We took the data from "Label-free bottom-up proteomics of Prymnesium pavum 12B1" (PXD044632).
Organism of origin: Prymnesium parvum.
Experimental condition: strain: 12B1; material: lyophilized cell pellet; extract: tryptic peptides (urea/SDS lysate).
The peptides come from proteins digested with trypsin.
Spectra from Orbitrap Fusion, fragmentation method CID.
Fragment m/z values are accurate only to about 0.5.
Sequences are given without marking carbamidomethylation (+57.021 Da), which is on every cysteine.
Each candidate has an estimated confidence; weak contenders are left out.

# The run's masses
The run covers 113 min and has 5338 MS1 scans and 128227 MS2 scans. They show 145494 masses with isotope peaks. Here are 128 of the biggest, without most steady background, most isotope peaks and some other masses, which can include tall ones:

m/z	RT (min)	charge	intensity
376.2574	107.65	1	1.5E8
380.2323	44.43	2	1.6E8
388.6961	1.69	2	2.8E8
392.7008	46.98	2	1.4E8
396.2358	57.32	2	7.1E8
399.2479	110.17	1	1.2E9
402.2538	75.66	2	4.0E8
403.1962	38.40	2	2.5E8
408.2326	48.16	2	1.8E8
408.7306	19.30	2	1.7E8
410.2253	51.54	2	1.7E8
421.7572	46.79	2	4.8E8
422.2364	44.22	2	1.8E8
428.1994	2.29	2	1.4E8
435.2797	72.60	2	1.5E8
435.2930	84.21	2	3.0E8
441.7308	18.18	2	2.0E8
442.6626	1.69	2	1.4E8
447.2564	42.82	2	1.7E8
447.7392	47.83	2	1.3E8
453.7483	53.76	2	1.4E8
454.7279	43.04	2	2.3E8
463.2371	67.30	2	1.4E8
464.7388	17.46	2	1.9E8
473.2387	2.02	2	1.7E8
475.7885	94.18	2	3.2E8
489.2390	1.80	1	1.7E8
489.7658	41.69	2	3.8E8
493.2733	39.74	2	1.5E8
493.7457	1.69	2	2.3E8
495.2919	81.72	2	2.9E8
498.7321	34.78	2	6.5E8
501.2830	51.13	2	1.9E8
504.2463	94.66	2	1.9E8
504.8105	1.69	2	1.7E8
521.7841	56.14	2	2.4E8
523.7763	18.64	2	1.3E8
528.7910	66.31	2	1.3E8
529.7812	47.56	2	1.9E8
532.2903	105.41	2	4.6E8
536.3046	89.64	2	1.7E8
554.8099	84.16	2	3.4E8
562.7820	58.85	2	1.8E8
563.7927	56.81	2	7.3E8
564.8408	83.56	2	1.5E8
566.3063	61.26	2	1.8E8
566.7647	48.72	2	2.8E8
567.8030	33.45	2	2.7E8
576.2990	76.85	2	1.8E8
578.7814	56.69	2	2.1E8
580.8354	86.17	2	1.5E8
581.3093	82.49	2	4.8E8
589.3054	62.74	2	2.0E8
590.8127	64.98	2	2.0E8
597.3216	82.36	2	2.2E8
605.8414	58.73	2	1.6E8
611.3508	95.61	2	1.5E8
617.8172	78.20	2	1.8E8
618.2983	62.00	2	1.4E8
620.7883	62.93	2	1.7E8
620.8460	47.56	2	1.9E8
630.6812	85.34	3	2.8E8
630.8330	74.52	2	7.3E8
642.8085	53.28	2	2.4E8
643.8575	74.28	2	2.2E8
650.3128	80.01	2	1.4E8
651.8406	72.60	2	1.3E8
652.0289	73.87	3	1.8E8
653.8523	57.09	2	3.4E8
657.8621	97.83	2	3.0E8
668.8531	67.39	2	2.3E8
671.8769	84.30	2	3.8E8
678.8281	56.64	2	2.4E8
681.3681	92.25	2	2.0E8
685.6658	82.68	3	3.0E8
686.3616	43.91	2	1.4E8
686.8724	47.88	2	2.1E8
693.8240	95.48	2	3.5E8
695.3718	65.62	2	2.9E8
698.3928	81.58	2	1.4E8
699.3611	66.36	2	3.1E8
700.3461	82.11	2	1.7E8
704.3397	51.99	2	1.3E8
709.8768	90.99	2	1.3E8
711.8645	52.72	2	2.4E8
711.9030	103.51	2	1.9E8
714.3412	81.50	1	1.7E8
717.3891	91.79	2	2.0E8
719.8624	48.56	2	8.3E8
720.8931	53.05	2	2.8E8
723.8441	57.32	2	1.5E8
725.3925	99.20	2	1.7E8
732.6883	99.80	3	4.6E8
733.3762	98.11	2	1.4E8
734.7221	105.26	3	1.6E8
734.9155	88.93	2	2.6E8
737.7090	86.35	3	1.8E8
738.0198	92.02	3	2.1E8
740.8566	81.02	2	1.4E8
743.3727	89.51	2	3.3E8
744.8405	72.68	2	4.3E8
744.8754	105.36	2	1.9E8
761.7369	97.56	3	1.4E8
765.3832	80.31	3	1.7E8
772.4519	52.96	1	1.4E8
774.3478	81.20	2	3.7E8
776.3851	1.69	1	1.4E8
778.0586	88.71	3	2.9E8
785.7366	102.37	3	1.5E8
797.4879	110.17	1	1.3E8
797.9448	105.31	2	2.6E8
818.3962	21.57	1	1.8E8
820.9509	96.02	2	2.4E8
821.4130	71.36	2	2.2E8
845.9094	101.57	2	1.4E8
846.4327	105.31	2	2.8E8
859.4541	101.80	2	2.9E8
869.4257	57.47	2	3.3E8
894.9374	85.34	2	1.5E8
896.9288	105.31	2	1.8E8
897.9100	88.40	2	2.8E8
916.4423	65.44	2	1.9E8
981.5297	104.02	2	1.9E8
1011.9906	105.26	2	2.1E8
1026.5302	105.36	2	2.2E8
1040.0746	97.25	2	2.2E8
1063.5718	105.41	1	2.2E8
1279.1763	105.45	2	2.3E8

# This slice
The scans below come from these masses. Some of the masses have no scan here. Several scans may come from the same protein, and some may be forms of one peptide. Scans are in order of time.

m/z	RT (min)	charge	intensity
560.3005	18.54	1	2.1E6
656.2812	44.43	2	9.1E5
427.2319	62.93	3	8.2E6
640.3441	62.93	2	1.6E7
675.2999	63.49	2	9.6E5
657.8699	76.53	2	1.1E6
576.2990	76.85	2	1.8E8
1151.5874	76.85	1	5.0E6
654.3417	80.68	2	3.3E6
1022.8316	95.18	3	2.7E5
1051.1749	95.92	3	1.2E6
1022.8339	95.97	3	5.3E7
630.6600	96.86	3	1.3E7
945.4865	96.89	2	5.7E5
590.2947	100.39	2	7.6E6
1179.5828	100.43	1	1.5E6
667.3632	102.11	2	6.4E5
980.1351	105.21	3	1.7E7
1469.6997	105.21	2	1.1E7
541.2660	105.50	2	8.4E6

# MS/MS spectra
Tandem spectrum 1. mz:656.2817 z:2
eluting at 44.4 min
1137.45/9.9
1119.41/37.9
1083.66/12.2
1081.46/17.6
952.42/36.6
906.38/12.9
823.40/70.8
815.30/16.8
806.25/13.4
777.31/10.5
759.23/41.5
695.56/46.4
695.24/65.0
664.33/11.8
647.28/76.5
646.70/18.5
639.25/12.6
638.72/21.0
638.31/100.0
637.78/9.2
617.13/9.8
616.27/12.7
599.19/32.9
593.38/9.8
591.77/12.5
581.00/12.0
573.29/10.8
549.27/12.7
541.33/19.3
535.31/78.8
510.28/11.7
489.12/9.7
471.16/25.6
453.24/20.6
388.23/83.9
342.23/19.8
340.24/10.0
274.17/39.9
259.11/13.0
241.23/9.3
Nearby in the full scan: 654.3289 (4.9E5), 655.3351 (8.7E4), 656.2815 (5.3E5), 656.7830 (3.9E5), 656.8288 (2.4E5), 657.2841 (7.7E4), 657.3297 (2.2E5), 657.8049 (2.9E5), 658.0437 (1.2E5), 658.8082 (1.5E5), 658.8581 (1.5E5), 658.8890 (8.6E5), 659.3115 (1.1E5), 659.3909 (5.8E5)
Proposed sequence: ETEEQCFNVR
Confidence: 0.99
Competing matches: none close
Source protein: FACT complex subunit (AB1Y20_007226, A0AB34IUC8)
Assignments:
  274.17 y2
  388.23 y3
  535.31 y4
  695.24 y5
  823.40 y6
  952.42 y7
  1081.46 y8
  541.33 y8²⁺
  591.77 y9²⁺
  489.12 b4
  777.31 b6
  1137.45 b9
  342.23 b3-H2O
  471.16 b4-H2O
  599.19 b5-H2O
  759.23 b6-H2O
  906.38 b7-H2O
  1119.41 b9-H2O
  647.28 precursor-H2O²⁺

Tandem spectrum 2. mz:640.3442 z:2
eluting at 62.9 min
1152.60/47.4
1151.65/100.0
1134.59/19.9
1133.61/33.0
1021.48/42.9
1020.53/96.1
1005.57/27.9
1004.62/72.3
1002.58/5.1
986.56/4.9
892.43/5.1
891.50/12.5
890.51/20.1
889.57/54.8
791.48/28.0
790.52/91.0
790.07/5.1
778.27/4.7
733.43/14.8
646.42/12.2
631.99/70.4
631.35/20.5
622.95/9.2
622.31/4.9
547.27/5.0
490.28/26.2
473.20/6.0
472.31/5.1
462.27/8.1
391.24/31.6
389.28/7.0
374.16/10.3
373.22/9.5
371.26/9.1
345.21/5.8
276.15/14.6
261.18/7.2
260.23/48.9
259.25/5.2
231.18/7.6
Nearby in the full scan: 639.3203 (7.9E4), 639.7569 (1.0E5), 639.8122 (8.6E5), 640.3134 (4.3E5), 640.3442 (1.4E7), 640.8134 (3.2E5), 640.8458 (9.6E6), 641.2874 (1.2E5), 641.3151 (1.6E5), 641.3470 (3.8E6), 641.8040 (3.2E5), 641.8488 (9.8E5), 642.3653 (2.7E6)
Proposed sequence: KFDVGSGSIELK
Confidence: 0.99
Competing matches: none close
Source protein: Uncharacterized protein (AB1Y20_017967, A0AB34JM48)
Assignments:
  260.23 y2
  389.28 y3
  646.42 y6
  733.43 y7
  790.52 y8
  889.57 y9
  1004.62 y10
  1151.65 y11
  276.15 b2
  391.24 b3
  490.28 b4
  547.27 b5
  778.27 b8
  891.50 b9
  1020.53 b10
  1133.61 b11
  371.26 y3-H2O
  986.56 y10-H2O
  259.25 b2-NH3
  373.22 b3-H2O
  374.16 b3-NH3
  472.31 b4-H2O
  473.20 b4-NH3
  1002.58 b10-H2O
  462.27 a4
  631.35 precursor-H2O²⁺
  791.48 y8 M+1
  890.51 y9 M+1
  892.43 b9 M+1
  1005.57 y10 M+1
  1021.48 b10 M+1
  1152.60 y11 M+1

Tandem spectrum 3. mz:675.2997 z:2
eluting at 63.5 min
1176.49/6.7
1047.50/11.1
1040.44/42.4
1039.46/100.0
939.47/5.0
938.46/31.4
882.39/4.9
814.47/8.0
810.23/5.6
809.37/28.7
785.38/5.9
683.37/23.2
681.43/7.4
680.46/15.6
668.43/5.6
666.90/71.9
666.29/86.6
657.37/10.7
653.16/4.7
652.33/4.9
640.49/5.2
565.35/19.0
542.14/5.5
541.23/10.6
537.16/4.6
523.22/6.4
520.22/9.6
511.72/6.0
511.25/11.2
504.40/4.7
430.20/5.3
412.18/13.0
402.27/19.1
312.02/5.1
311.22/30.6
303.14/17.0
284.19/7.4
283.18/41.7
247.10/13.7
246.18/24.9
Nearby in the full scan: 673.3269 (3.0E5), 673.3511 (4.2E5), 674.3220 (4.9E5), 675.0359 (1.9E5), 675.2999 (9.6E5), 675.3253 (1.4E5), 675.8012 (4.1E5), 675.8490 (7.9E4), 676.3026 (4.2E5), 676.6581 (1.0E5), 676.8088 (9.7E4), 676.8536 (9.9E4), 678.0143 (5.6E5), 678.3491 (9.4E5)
Proposed sequence: YFTEEDYVQR
Confidence: 0.99
Competing matches: none close
Source protein: ER lumen protein-retaining receptor (AB1Y20_001144, A0AB34KCH6)
Assignments:
  303.14 y2
  402.27 y3
  565.35 y4
  680.46 y5
  809.37 y6
  938.46 y7
  1039.46 y8
  520.22 y8²⁺
  311.22 b2
  412.18 b3
  541.23 b4
  785.38 b6
  1047.50 b8
  511.25 y8-H2O²⁺
  523.22 b4-H2O
  652.33 b5-H2O
  283.18 a2
  666.29 precursor-H2O²⁺
  681.43 y5 M+1
  810.23 y6 M+1
  939.47 y7 M+1
  1040.44 y8 M+1

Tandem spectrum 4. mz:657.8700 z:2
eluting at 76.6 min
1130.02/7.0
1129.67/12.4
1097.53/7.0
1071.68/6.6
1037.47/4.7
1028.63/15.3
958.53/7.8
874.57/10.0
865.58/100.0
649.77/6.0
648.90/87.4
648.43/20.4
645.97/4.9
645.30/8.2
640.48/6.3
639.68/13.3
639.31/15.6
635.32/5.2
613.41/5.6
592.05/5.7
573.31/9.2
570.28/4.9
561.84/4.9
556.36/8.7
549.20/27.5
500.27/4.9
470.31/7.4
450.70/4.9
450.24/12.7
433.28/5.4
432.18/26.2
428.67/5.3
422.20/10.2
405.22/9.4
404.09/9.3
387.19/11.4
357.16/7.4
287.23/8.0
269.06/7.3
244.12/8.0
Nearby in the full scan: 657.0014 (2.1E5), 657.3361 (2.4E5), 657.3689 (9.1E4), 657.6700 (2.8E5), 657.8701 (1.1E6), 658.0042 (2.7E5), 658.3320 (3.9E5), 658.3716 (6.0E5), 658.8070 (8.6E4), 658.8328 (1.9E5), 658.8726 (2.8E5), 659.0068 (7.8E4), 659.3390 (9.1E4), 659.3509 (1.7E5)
Proposed sequence: ANTYPNAIILPK
Confidence: 0.99
Competing matches: none close
Source protein: FACT complex subunit (AB1Y20_007226, A0AB34IUC8)
Assignments:
  244.12 y2
  357.16 y3
  470.31 y4
  865.58 y8
  1028.63 y9
  1129.67 y10
  287.23 b3
  450.24 b4
  958.53 b9
  1071.68 b10
  556.36 y10-H2O²⁺
  613.41 y11-H2O²⁺
  269.06 b3-H2O
  432.18 b4-H2O
  422.20 a4
  648.90 precursor-H2O²⁺

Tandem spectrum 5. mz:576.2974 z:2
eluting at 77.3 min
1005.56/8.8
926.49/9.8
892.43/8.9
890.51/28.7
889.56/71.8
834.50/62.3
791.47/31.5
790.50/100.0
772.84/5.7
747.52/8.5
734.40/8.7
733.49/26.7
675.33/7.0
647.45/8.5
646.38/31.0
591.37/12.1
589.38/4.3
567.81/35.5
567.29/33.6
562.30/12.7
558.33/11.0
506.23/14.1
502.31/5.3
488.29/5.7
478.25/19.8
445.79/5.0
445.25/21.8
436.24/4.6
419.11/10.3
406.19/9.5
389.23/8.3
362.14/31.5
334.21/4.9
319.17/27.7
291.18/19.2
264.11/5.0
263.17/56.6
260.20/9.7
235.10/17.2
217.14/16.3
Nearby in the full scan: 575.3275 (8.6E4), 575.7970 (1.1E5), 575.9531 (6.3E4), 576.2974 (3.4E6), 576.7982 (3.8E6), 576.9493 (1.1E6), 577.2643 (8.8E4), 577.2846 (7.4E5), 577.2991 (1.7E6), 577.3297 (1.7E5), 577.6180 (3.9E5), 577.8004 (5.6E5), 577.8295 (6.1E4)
Compared with scan 2, this peptide measures about 128.09 Da lighter. Recurring here: that scan's y2, y3, y6, y7, y8 and y9. Shifted by that mass: scan 2's b3 to 263.17 (b2 here), b4 to 362.14 (b3 here), b5 to 419.11 (b4 here), b10 to 892.43 (b9 here), b11 to 1005.56 (b10 here).
Proposed sequence: FDVGSGSIELK
Confidence: 0.99
Competing matches: none close
Source protein: Uncharacterized protein (AB1Y20_017967, A0AB34JM48)
Assignments:
  260.20 y2
  389.23 y3
  502.31 y4
  589.38 y5
  646.38 y6
  733.49 y7
  790.50 y8
  889.56 y9
  445.25 y9²⁺
  263.17 b2
  362.14 b3
  419.11 b4
  506.23 b5
  892.43 b9
  1005.56 b10
  436.24 y9-H2O²⁺
  488.29 b5-H2O
  235.10 a2
  334.21 a3
  478.25 a5
  567.29 precursor-H2O²⁺
  647.45 y6 M+1
  734.40 y7 M+1
  791.47 y8 M+1
  890.51 y9 M+1

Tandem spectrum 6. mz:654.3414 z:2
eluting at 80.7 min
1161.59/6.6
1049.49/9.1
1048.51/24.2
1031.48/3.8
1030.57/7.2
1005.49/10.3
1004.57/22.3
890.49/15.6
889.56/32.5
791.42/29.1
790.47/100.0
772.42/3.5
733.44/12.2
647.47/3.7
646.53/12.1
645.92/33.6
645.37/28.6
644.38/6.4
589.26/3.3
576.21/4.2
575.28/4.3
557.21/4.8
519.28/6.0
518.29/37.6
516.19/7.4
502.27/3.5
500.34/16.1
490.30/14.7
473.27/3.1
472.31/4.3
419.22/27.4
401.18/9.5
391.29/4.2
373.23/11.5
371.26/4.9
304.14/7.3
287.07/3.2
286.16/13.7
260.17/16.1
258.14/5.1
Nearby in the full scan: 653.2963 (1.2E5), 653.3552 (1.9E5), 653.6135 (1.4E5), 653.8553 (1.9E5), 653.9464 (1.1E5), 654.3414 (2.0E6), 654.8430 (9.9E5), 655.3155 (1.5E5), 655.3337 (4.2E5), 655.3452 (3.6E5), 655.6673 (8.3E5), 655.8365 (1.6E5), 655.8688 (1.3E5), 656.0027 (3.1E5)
Relative to scan 2, the neutral mass is about 27.99 Da heavier. The peaks in common include scan 2's y2, y7, y8, y9 and y10. Shifted by that mass: scan 2's b2 to 304.14, b3 to 419.22, b4 to 518.29, b5 to 575.28, b10 to 1048.51.
Proposed sequence: [Formyl]-KFDVGSGSIELK
Confidence: 0.90
Competing matches: none close
Source protein: Uncharacterized protein (AB1Y20_017967, A0AB34JM48)
Assignments:
  260.17 y2
  502.27 y4
  589.26 y5
  733.44 y7
  790.47 y8
  889.56 y9
  1004.57 y10
  304.14 b2
  419.22 b3
  518.29 b4
  575.28 b5
  1048.51 b10
  1161.59 b11
  371.26 y3-H2O
  772.42 y8-H2O
  286.16 b2-H2O
  401.18 b3-H2O
  500.34 b4-H2O
  557.21 b5-H2O
  644.38 b6-H2O
  1030.57 b10-H2O
  391.29 a3
  490.30 a4
  645.37 precursor-H2O²⁺
  519.28 b4 M+1
  791.42 y8 M+1
  890.49 y9 M+1
  1005.49 y10 M+1
  1049.49 b10 M+1

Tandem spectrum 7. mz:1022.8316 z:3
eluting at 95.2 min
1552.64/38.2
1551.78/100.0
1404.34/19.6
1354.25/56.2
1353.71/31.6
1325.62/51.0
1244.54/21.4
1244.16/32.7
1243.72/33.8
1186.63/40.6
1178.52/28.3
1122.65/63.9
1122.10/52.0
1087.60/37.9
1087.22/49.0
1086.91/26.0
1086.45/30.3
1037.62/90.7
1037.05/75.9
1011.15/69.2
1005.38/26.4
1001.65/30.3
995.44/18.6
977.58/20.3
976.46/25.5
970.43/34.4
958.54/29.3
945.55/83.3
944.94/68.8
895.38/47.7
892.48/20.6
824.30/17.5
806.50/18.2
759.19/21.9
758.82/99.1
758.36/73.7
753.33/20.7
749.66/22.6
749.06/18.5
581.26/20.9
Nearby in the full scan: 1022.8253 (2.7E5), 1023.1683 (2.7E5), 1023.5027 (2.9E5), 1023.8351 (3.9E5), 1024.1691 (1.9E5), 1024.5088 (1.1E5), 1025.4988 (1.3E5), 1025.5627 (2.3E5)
Proposed sequence: GTTTGYDQAVALPALQAGGDESLFAENNKK
Confidence: 0.90
Competing matches: none close
Source protein: Uncharacterized protein (AB1Y20_017967, A0AB34JM48)
Assignments:
  1001.65 y19²⁺
  1037.05 y20²⁺
  1086.45 y21²⁺
  1122.10 y22²⁺
  1243.72 y24²⁺
  1325.62 y25²⁺
  1353.71 y26²⁺
  1404.34 y27²⁺
  970.43 y28³⁺
  581.26 b6
  824.30 b8
  895.38 b9
  1178.52 b12
  976.46 b10-H2O
  944.94 y18²⁺ or b20²⁺
  977.58 b10-H2O M+1

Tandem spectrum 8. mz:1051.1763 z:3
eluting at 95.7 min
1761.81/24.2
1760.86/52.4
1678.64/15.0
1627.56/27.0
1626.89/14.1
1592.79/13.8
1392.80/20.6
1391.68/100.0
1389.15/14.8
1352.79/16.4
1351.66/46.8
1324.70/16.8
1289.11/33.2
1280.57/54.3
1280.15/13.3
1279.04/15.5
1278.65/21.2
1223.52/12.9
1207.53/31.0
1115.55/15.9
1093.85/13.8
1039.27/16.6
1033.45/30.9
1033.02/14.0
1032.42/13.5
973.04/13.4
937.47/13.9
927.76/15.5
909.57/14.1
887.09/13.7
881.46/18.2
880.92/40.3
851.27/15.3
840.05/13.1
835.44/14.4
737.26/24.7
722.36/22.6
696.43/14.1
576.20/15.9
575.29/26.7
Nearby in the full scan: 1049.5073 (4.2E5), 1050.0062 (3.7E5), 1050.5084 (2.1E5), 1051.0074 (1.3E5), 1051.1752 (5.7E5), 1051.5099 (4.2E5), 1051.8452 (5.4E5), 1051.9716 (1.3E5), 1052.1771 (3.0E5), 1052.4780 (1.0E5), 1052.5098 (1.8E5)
Proposed sequence: GRGTTTGYDQAVALPALQAGGDESLFAENNK
Confidence: 0.90
Competing matches: none close
Source protein: Uncharacterized protein (AB1Y20_017967, A0AB34JM48)
Assignments:
  575.29 y5
  722.36 y6
  835.44 y7
  1223.52 y11
  1280.57 y12
  1351.66 y13
  1592.79 y15
  1760.86 y17
  880.92 y17²⁺
  937.47 y18²⁺
  973.04 y19²⁺
  1032.42 y30³⁺
  1207.53 b12
  1278.65 b13
  1391.68 b14
  696.43 b14²⁺
  1115.55 b23²⁺
  1289.11 b26²⁺
  1324.70 b27²⁺
  1389.15 b28²⁺
  1352.79 y13 M+1
  1392.80 b14 M+1
  1761.81 y17 M+1

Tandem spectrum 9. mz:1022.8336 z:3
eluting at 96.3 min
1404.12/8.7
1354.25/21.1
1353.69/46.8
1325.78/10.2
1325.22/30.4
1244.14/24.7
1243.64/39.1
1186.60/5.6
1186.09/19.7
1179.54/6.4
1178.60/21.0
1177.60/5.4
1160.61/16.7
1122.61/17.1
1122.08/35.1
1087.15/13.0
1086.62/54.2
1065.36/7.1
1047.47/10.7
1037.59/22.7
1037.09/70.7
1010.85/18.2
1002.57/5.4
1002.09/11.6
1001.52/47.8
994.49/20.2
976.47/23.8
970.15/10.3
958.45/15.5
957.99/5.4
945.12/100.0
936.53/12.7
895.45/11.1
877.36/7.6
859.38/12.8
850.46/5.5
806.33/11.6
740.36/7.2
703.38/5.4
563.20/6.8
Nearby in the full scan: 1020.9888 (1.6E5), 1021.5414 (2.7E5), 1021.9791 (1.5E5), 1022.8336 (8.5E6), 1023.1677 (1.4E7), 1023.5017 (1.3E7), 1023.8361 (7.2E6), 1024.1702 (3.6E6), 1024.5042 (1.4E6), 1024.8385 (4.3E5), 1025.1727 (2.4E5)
Same precursor as scan 7. The peaks in common include scan 7's y19²⁺, y20²⁺, y21²⁺, y22²⁺, y24²⁺, y25²⁺, y26²⁺ and y27²⁺.
Proposed sequence: GTTTGYDQAVALPALQAGGDESLFAENNKK
Confidence: 0.90
Competing matches: none close
Source protein: Uncharacterized protein (AB1Y20_017967, A0AB34JM48)
Assignments:
  703.38 y6
  850.46 y7
  740.36 y14²⁺
  945.12 y18²⁺
  1001.52 y19²⁺
  1037.09 y20²⁺
  1086.62 y21²⁺
  1122.08 y22²⁺
  1186.09 y23²⁺
  1243.64 y24²⁺
  1325.22 y25²⁺
  1353.69 y26²⁺
  1404.12 y27²⁺
  895.45 b9
  994.49 b10
  1065.36 b11
  1178.60 b12
  563.20 b6-H2O
  806.33 b8-H2O
  877.36 b9-H2O
  976.47 b10-H2O
  1047.47 b11-H2O
  1160.61 b12-H2O

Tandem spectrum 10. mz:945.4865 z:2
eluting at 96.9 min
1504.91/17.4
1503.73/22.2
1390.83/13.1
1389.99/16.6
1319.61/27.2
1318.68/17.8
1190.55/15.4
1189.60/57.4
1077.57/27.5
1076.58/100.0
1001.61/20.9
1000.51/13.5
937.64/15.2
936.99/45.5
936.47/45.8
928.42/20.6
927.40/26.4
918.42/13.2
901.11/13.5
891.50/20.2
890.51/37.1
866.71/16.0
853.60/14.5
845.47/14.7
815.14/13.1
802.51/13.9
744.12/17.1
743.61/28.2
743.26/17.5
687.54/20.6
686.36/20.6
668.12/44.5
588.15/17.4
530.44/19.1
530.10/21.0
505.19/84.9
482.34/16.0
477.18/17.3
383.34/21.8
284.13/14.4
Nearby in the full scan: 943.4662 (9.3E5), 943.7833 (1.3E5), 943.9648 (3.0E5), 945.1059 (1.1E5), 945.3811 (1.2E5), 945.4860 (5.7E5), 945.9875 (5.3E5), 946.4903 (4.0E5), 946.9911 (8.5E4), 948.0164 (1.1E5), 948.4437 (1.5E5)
Proposed sequence: VTSVNAELGEFGGVFVHK
Confidence: 0.99
Competing matches: none close
Source protein: Uncharacterized protein (AB1Y20_017967, A0AB34JM48)
Assignments:
  284.13 y2
  383.34 y3
  530.44 y4
  686.36 y6
  890.51 y8
  1076.58 y10
  1189.60 y11
  1318.68 y12
  1503.73 y14
  845.47 y16²⁺
  1000.51 b10
  1001.61 y9-H2O
  743.61 y14-H2O²⁺ or y7
  936.47 precursor-H2O²⁺
  891.50 y8 M+1
  1077.57 y10 M+1
  1190.55 y11 M+1
  1504.91 y14 M+1

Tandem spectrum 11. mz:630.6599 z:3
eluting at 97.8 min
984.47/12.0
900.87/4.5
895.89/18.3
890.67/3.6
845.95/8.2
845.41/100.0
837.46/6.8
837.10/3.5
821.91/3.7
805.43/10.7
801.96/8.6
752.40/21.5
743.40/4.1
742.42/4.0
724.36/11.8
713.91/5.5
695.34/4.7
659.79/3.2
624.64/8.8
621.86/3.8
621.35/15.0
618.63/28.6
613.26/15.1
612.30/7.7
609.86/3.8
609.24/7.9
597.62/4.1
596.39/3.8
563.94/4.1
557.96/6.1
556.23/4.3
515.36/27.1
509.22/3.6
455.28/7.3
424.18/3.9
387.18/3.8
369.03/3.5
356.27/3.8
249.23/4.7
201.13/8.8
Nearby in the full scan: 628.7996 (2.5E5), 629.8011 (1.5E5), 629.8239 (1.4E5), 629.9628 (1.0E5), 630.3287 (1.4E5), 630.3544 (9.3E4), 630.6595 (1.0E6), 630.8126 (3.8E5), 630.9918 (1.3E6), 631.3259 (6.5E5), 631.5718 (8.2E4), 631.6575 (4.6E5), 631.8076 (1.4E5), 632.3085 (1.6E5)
Proposed sequence: VTSVNAELGEFGGVFVHK
Confidence: 0.90
Competing matches: none close
Source protein: Uncharacterized protein (AB1Y20_017967, A0AB34JM48)
Assignments:
  743.40 y7
  890.67 y8
  659.79 y12²⁺
  695.34 y13²⁺
  752.40 y14²⁺
  801.96 y15²⁺
  845.41 y16²⁺
  895.89 y17²⁺
  201.13 b2
  387.18 b4
  612.30 y5-NH3
  624.64 precursor-H2O³⁺

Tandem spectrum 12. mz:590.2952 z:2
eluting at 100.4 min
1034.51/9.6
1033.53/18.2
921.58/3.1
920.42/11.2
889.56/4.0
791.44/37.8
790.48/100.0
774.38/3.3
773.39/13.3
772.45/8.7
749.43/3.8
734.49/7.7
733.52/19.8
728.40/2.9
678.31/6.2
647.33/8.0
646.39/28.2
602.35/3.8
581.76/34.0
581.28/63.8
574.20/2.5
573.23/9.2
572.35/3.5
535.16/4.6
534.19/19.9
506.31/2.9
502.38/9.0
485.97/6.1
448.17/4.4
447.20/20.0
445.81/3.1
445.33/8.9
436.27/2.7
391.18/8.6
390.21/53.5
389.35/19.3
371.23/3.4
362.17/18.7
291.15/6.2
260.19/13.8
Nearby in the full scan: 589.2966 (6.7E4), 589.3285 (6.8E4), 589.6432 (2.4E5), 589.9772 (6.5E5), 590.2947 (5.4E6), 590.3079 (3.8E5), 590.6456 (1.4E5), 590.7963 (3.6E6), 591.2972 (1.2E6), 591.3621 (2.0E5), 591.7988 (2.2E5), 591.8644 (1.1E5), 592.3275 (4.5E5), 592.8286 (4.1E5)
Relative to scan 5, this peptide measures about 28.00 Da heavier. Recurring here: scan 5's y2, y3, y4, y6, y7, y8, y9 and y9²⁺. Moved by the same mass: that scan's b2 to 291.15, b3 to 390.21, b4 to 447.20, b5 to 534.19, b9 to 920.42.
Proposed sequence: [Formyl]-FDVGSGSIELK
Confidence: 0.90
Competing matches: none close
Source protein: Uncharacterized protein (AB1Y20_017967, A0AB34JM48)
Assignments:
  260.19 y2
  389.35 y3
  502.38 y4
  646.39 y6
  733.52 y7
  790.48 y8
  889.56 y9
  445.33 y9²⁺
  291.15 b2
  390.21 b3
  447.20 b4
  534.19 b5
  678.31 b7
  920.42 b9
  1033.53 b10
  371.23 y3-H2O
  572.35 y5-NH3
  772.45 y8-H2O
  436.27 y9-H2O²⁺
  573.23 b6-H2O
  773.39 b8-H2O
  362.17 a3
  506.31 a5
  581.28 precursor-H2O²⁺
  391.18 b3 M+1
  448.17 b4 M+1
  535.16 b5 M+1
  574.20 b6-H2O M+1
  647.33 y6 M+1
  734.49 y7 M+1
  921.58 b9 M+1
  1034.51 b10 M+1

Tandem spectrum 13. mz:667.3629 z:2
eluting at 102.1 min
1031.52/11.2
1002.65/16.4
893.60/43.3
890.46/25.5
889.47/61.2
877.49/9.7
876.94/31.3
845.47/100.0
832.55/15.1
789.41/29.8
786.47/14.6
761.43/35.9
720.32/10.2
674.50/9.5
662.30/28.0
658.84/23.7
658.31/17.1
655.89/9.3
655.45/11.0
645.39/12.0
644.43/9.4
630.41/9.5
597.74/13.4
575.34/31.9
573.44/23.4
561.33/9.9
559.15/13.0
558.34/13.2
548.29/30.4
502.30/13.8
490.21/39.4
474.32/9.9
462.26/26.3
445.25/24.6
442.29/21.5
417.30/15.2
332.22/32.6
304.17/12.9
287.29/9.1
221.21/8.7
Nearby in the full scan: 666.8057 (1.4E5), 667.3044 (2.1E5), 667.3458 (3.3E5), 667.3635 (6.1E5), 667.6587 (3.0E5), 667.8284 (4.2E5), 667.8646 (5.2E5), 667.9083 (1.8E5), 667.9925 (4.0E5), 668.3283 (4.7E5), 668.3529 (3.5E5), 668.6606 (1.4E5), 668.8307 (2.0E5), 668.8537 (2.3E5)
Proposed sequence: FALLGAVNPEFR
Confidence: 0.99
Competing matches: none close
Source protein: Protein C10 (AB1Y20_004519, A0AB34IWZ9)
Assignments:
  548.29 y4
  662.30 y5
  761.43 y6
  832.55 y7
  889.47 y8
  1002.65 y9
  558.34 y10²⁺
  332.22 b3
  445.25 b4
  502.30 b5
  573.44 b6
  786.47 b8
  645.39 y5-NH3
  417.30 a4
  474.32 a5
  304.17 a3 or y2-H2O
  644.43 a7 or y5-H2O
  658.31 precursor-H2O²⁺
  890.46 y8 M+1

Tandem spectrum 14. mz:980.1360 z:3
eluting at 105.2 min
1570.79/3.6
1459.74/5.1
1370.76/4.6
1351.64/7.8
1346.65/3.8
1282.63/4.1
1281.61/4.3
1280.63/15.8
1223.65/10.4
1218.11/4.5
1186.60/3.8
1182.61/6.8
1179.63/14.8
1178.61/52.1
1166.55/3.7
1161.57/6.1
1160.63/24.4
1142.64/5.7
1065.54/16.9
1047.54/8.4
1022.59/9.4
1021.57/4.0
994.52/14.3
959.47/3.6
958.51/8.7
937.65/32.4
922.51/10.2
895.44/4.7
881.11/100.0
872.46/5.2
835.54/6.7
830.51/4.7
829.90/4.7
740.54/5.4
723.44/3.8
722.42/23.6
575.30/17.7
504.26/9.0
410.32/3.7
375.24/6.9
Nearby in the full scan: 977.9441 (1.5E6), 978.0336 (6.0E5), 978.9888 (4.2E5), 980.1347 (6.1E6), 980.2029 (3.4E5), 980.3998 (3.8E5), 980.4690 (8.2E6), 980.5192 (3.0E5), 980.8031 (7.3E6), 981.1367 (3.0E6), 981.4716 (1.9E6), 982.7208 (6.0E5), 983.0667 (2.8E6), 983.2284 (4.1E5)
Relative to scan 7, this peptide measures about 128.09 Da lighter. Shared peaks include scan 7's b9 and b12. Moved by the same mass, divided by the ion's charge: that scan's y19²⁺ to 937.65 (y18²⁺ here), y21²⁺ to 1022.59 (y20²⁺ here).
Proposed sequence: GTTTGYDQAVALPALQAGGDESLFAENNK
Confidence: 0.99
Competing matches: none close
Source protein: Uncharacterized protein (AB1Y20_017967, A0AB34JM48)
Assignments:
  375.24 y3
  504.26 y4
  575.30 y5
  722.42 y6
  835.54 y7
  922.51 y8
  1166.55 y10
  1223.65 y11
  1280.63 y12
  1351.64 y13
  740.54 y14²⁺
  881.11 y17²⁺
  937.65 y18²⁺
  1022.59 y20²⁺
  895.44 b9
  994.52 b10
  1065.54 b11
  1178.61 b12
  1346.65 b14
  1459.74 b15
  829.90 b17²⁺
  1182.61 b24²⁺
  1218.11 b25²⁺
  1047.54 b11-H2O
  1160.63 b12-H2O
  1570.79 b16-NH3
  723.44 y6 M+1
  1281.61 y12 M+1

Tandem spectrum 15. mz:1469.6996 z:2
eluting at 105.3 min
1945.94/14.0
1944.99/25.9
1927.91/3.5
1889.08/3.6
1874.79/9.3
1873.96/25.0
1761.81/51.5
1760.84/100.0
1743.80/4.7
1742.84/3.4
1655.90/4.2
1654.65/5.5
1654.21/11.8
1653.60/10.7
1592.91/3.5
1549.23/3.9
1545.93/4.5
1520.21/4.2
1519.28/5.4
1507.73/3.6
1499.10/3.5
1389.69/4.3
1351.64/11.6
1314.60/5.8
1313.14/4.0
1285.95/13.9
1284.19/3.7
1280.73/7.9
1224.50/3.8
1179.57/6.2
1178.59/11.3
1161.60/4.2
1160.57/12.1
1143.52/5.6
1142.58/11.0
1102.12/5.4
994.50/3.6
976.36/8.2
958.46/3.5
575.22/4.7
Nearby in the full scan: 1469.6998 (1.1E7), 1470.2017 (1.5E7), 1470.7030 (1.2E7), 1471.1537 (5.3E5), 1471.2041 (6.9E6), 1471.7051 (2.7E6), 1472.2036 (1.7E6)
Same neutral mass as scan 14, in a different charge state and at about the same time. Shared peaks include scan 14's b10, b12, y5 and y13.
Proposed sequence: GTTTGYDQAVALPALQAGGDESLFAENNK
Confidence: 0.90
Competing matches: none close
Source protein: Uncharacterized protein (AB1Y20_017967, A0AB34JM48)
Assignments:
  575.22 y5
  1351.64 y13
  1592.91 y15
  1760.84 y17
  1873.96 y18
  1944.99 y19
  994.50 b10
  1178.59 b12
  1742.84 y17-H2O
  1743.80 y17-NH3
  1927.91 y19-NH3
  976.36 b10-H2O
  1160.57 b12-H2O
  1761.81 y17 M+1
  1874.79 y18 M+1
  1945.94 y19 M+1

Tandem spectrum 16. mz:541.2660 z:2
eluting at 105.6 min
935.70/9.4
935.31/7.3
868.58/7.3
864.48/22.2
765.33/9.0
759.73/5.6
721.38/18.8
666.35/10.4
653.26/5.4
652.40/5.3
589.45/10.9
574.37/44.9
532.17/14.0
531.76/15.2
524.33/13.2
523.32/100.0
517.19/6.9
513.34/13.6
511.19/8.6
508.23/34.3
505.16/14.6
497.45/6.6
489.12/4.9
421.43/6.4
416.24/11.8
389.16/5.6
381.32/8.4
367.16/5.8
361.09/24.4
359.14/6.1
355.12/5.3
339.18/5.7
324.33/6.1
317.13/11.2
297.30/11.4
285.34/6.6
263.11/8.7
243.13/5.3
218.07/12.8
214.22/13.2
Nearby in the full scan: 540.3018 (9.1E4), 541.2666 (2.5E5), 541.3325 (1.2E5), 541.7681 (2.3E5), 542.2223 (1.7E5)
Proposed sequence: [Formyl]-GQFFGTVVAQ
Confidence: 0.90
Competing matches: none close
Source protein: Uncharacterized protein (AB1Y20_017967, A0AB34JM48)
Assignments:
  218.07 y2
  317.13 y3
  416.24 y4
  517.19 y5
  574.37 y6
  721.38 y7
  868.58 y8
  214.22 b2
  361.09 b3
  508.23 b4
  666.35 b6
  765.33 b7
  864.48 b8
  935.70 b9
  532.17 precursor-H2O²⁺

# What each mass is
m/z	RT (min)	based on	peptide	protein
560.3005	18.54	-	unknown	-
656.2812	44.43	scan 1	ETEEQCFNVR	FACT complex subunit (A0AB34IUC8)
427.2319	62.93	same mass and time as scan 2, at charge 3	KFDVGSGSIELK	Uncharacterized protein (A0AB34JM48)
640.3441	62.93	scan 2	KFDVGSGSIELK	Uncharacterized protein (A0AB34JM48)
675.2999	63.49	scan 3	YFTEEDYVQR	ER lumen protein-retaining receptor (A0AB34KCH6)
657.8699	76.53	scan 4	ANTYPNAIILPK	FACT complex subunit (A0AB34IUC8)
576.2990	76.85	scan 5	FDVGSGSIELK	Uncharacterized protein (A0AB34JM48)
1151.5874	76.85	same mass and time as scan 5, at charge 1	FDVGSGSIELK	Uncharacterized protein (A0AB34JM48)
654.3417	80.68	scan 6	[Formyl]-KFDVGSGSIELK	Uncharacterized protein (A0AB34JM48)
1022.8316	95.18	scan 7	GTTTGYDQAVALPALQAGGDESLFAENNKK	Uncharacterized protein (A0AB34JM48)
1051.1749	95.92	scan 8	GRGTTTGYDQAVALPALQAGGDESLFAENNK	Uncharacterized protein (A0AB34JM48)
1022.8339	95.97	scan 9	GTTTGYDQAVALPALQAGGDESLFAENNKK	Uncharacterized protein (A0AB34JM48)
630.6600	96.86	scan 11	VTSVNAELGEFGGVFVHK	Uncharacterized protein (A0AB34JM48)
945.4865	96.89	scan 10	VTSVNAELGEFGGVFVHK	Uncharacterized protein (A0AB34JM48)
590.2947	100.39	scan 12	[Formyl]-FDVGSGSIELK	Uncharacterized protein (A0AB34JM48)
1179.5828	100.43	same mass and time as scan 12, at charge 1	[Formyl]-FDVGSGSIELK	Uncharacterized protein (A0AB34JM48)
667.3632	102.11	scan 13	FALLGAVNPEFR	Protein C10 (A0AB34IWZ9)
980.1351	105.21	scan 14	GTTTGYDQAVALPALQAGGDESLFAENNK	Uncharacterized protein (A0AB34JM48)
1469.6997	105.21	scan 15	GTTTGYDQAVALPALQAGGDESLFAENNK	Uncharacterized protein (A0AB34JM48)
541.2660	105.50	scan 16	[Formyl]-GQFFGTVVAQ	Uncharacterized protein (A0AB34JM48)

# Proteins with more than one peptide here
- Scans 1 and 4: 2 peptides of FACT complex subunit (AB1Y20_007226, A0AB34IUC8). These scans cover residues 138-149 and 232-241 of its 421 residues.
- Scans 2, 5, 6, 7, 8, 9, 10, 11, 12, 14, 15 and 16: 7 peptides of Uncharacterized protein (AB1Y20_017967, A0AB34JM48). These scans cover residues 224-284 and 303-312 of its 312 residues.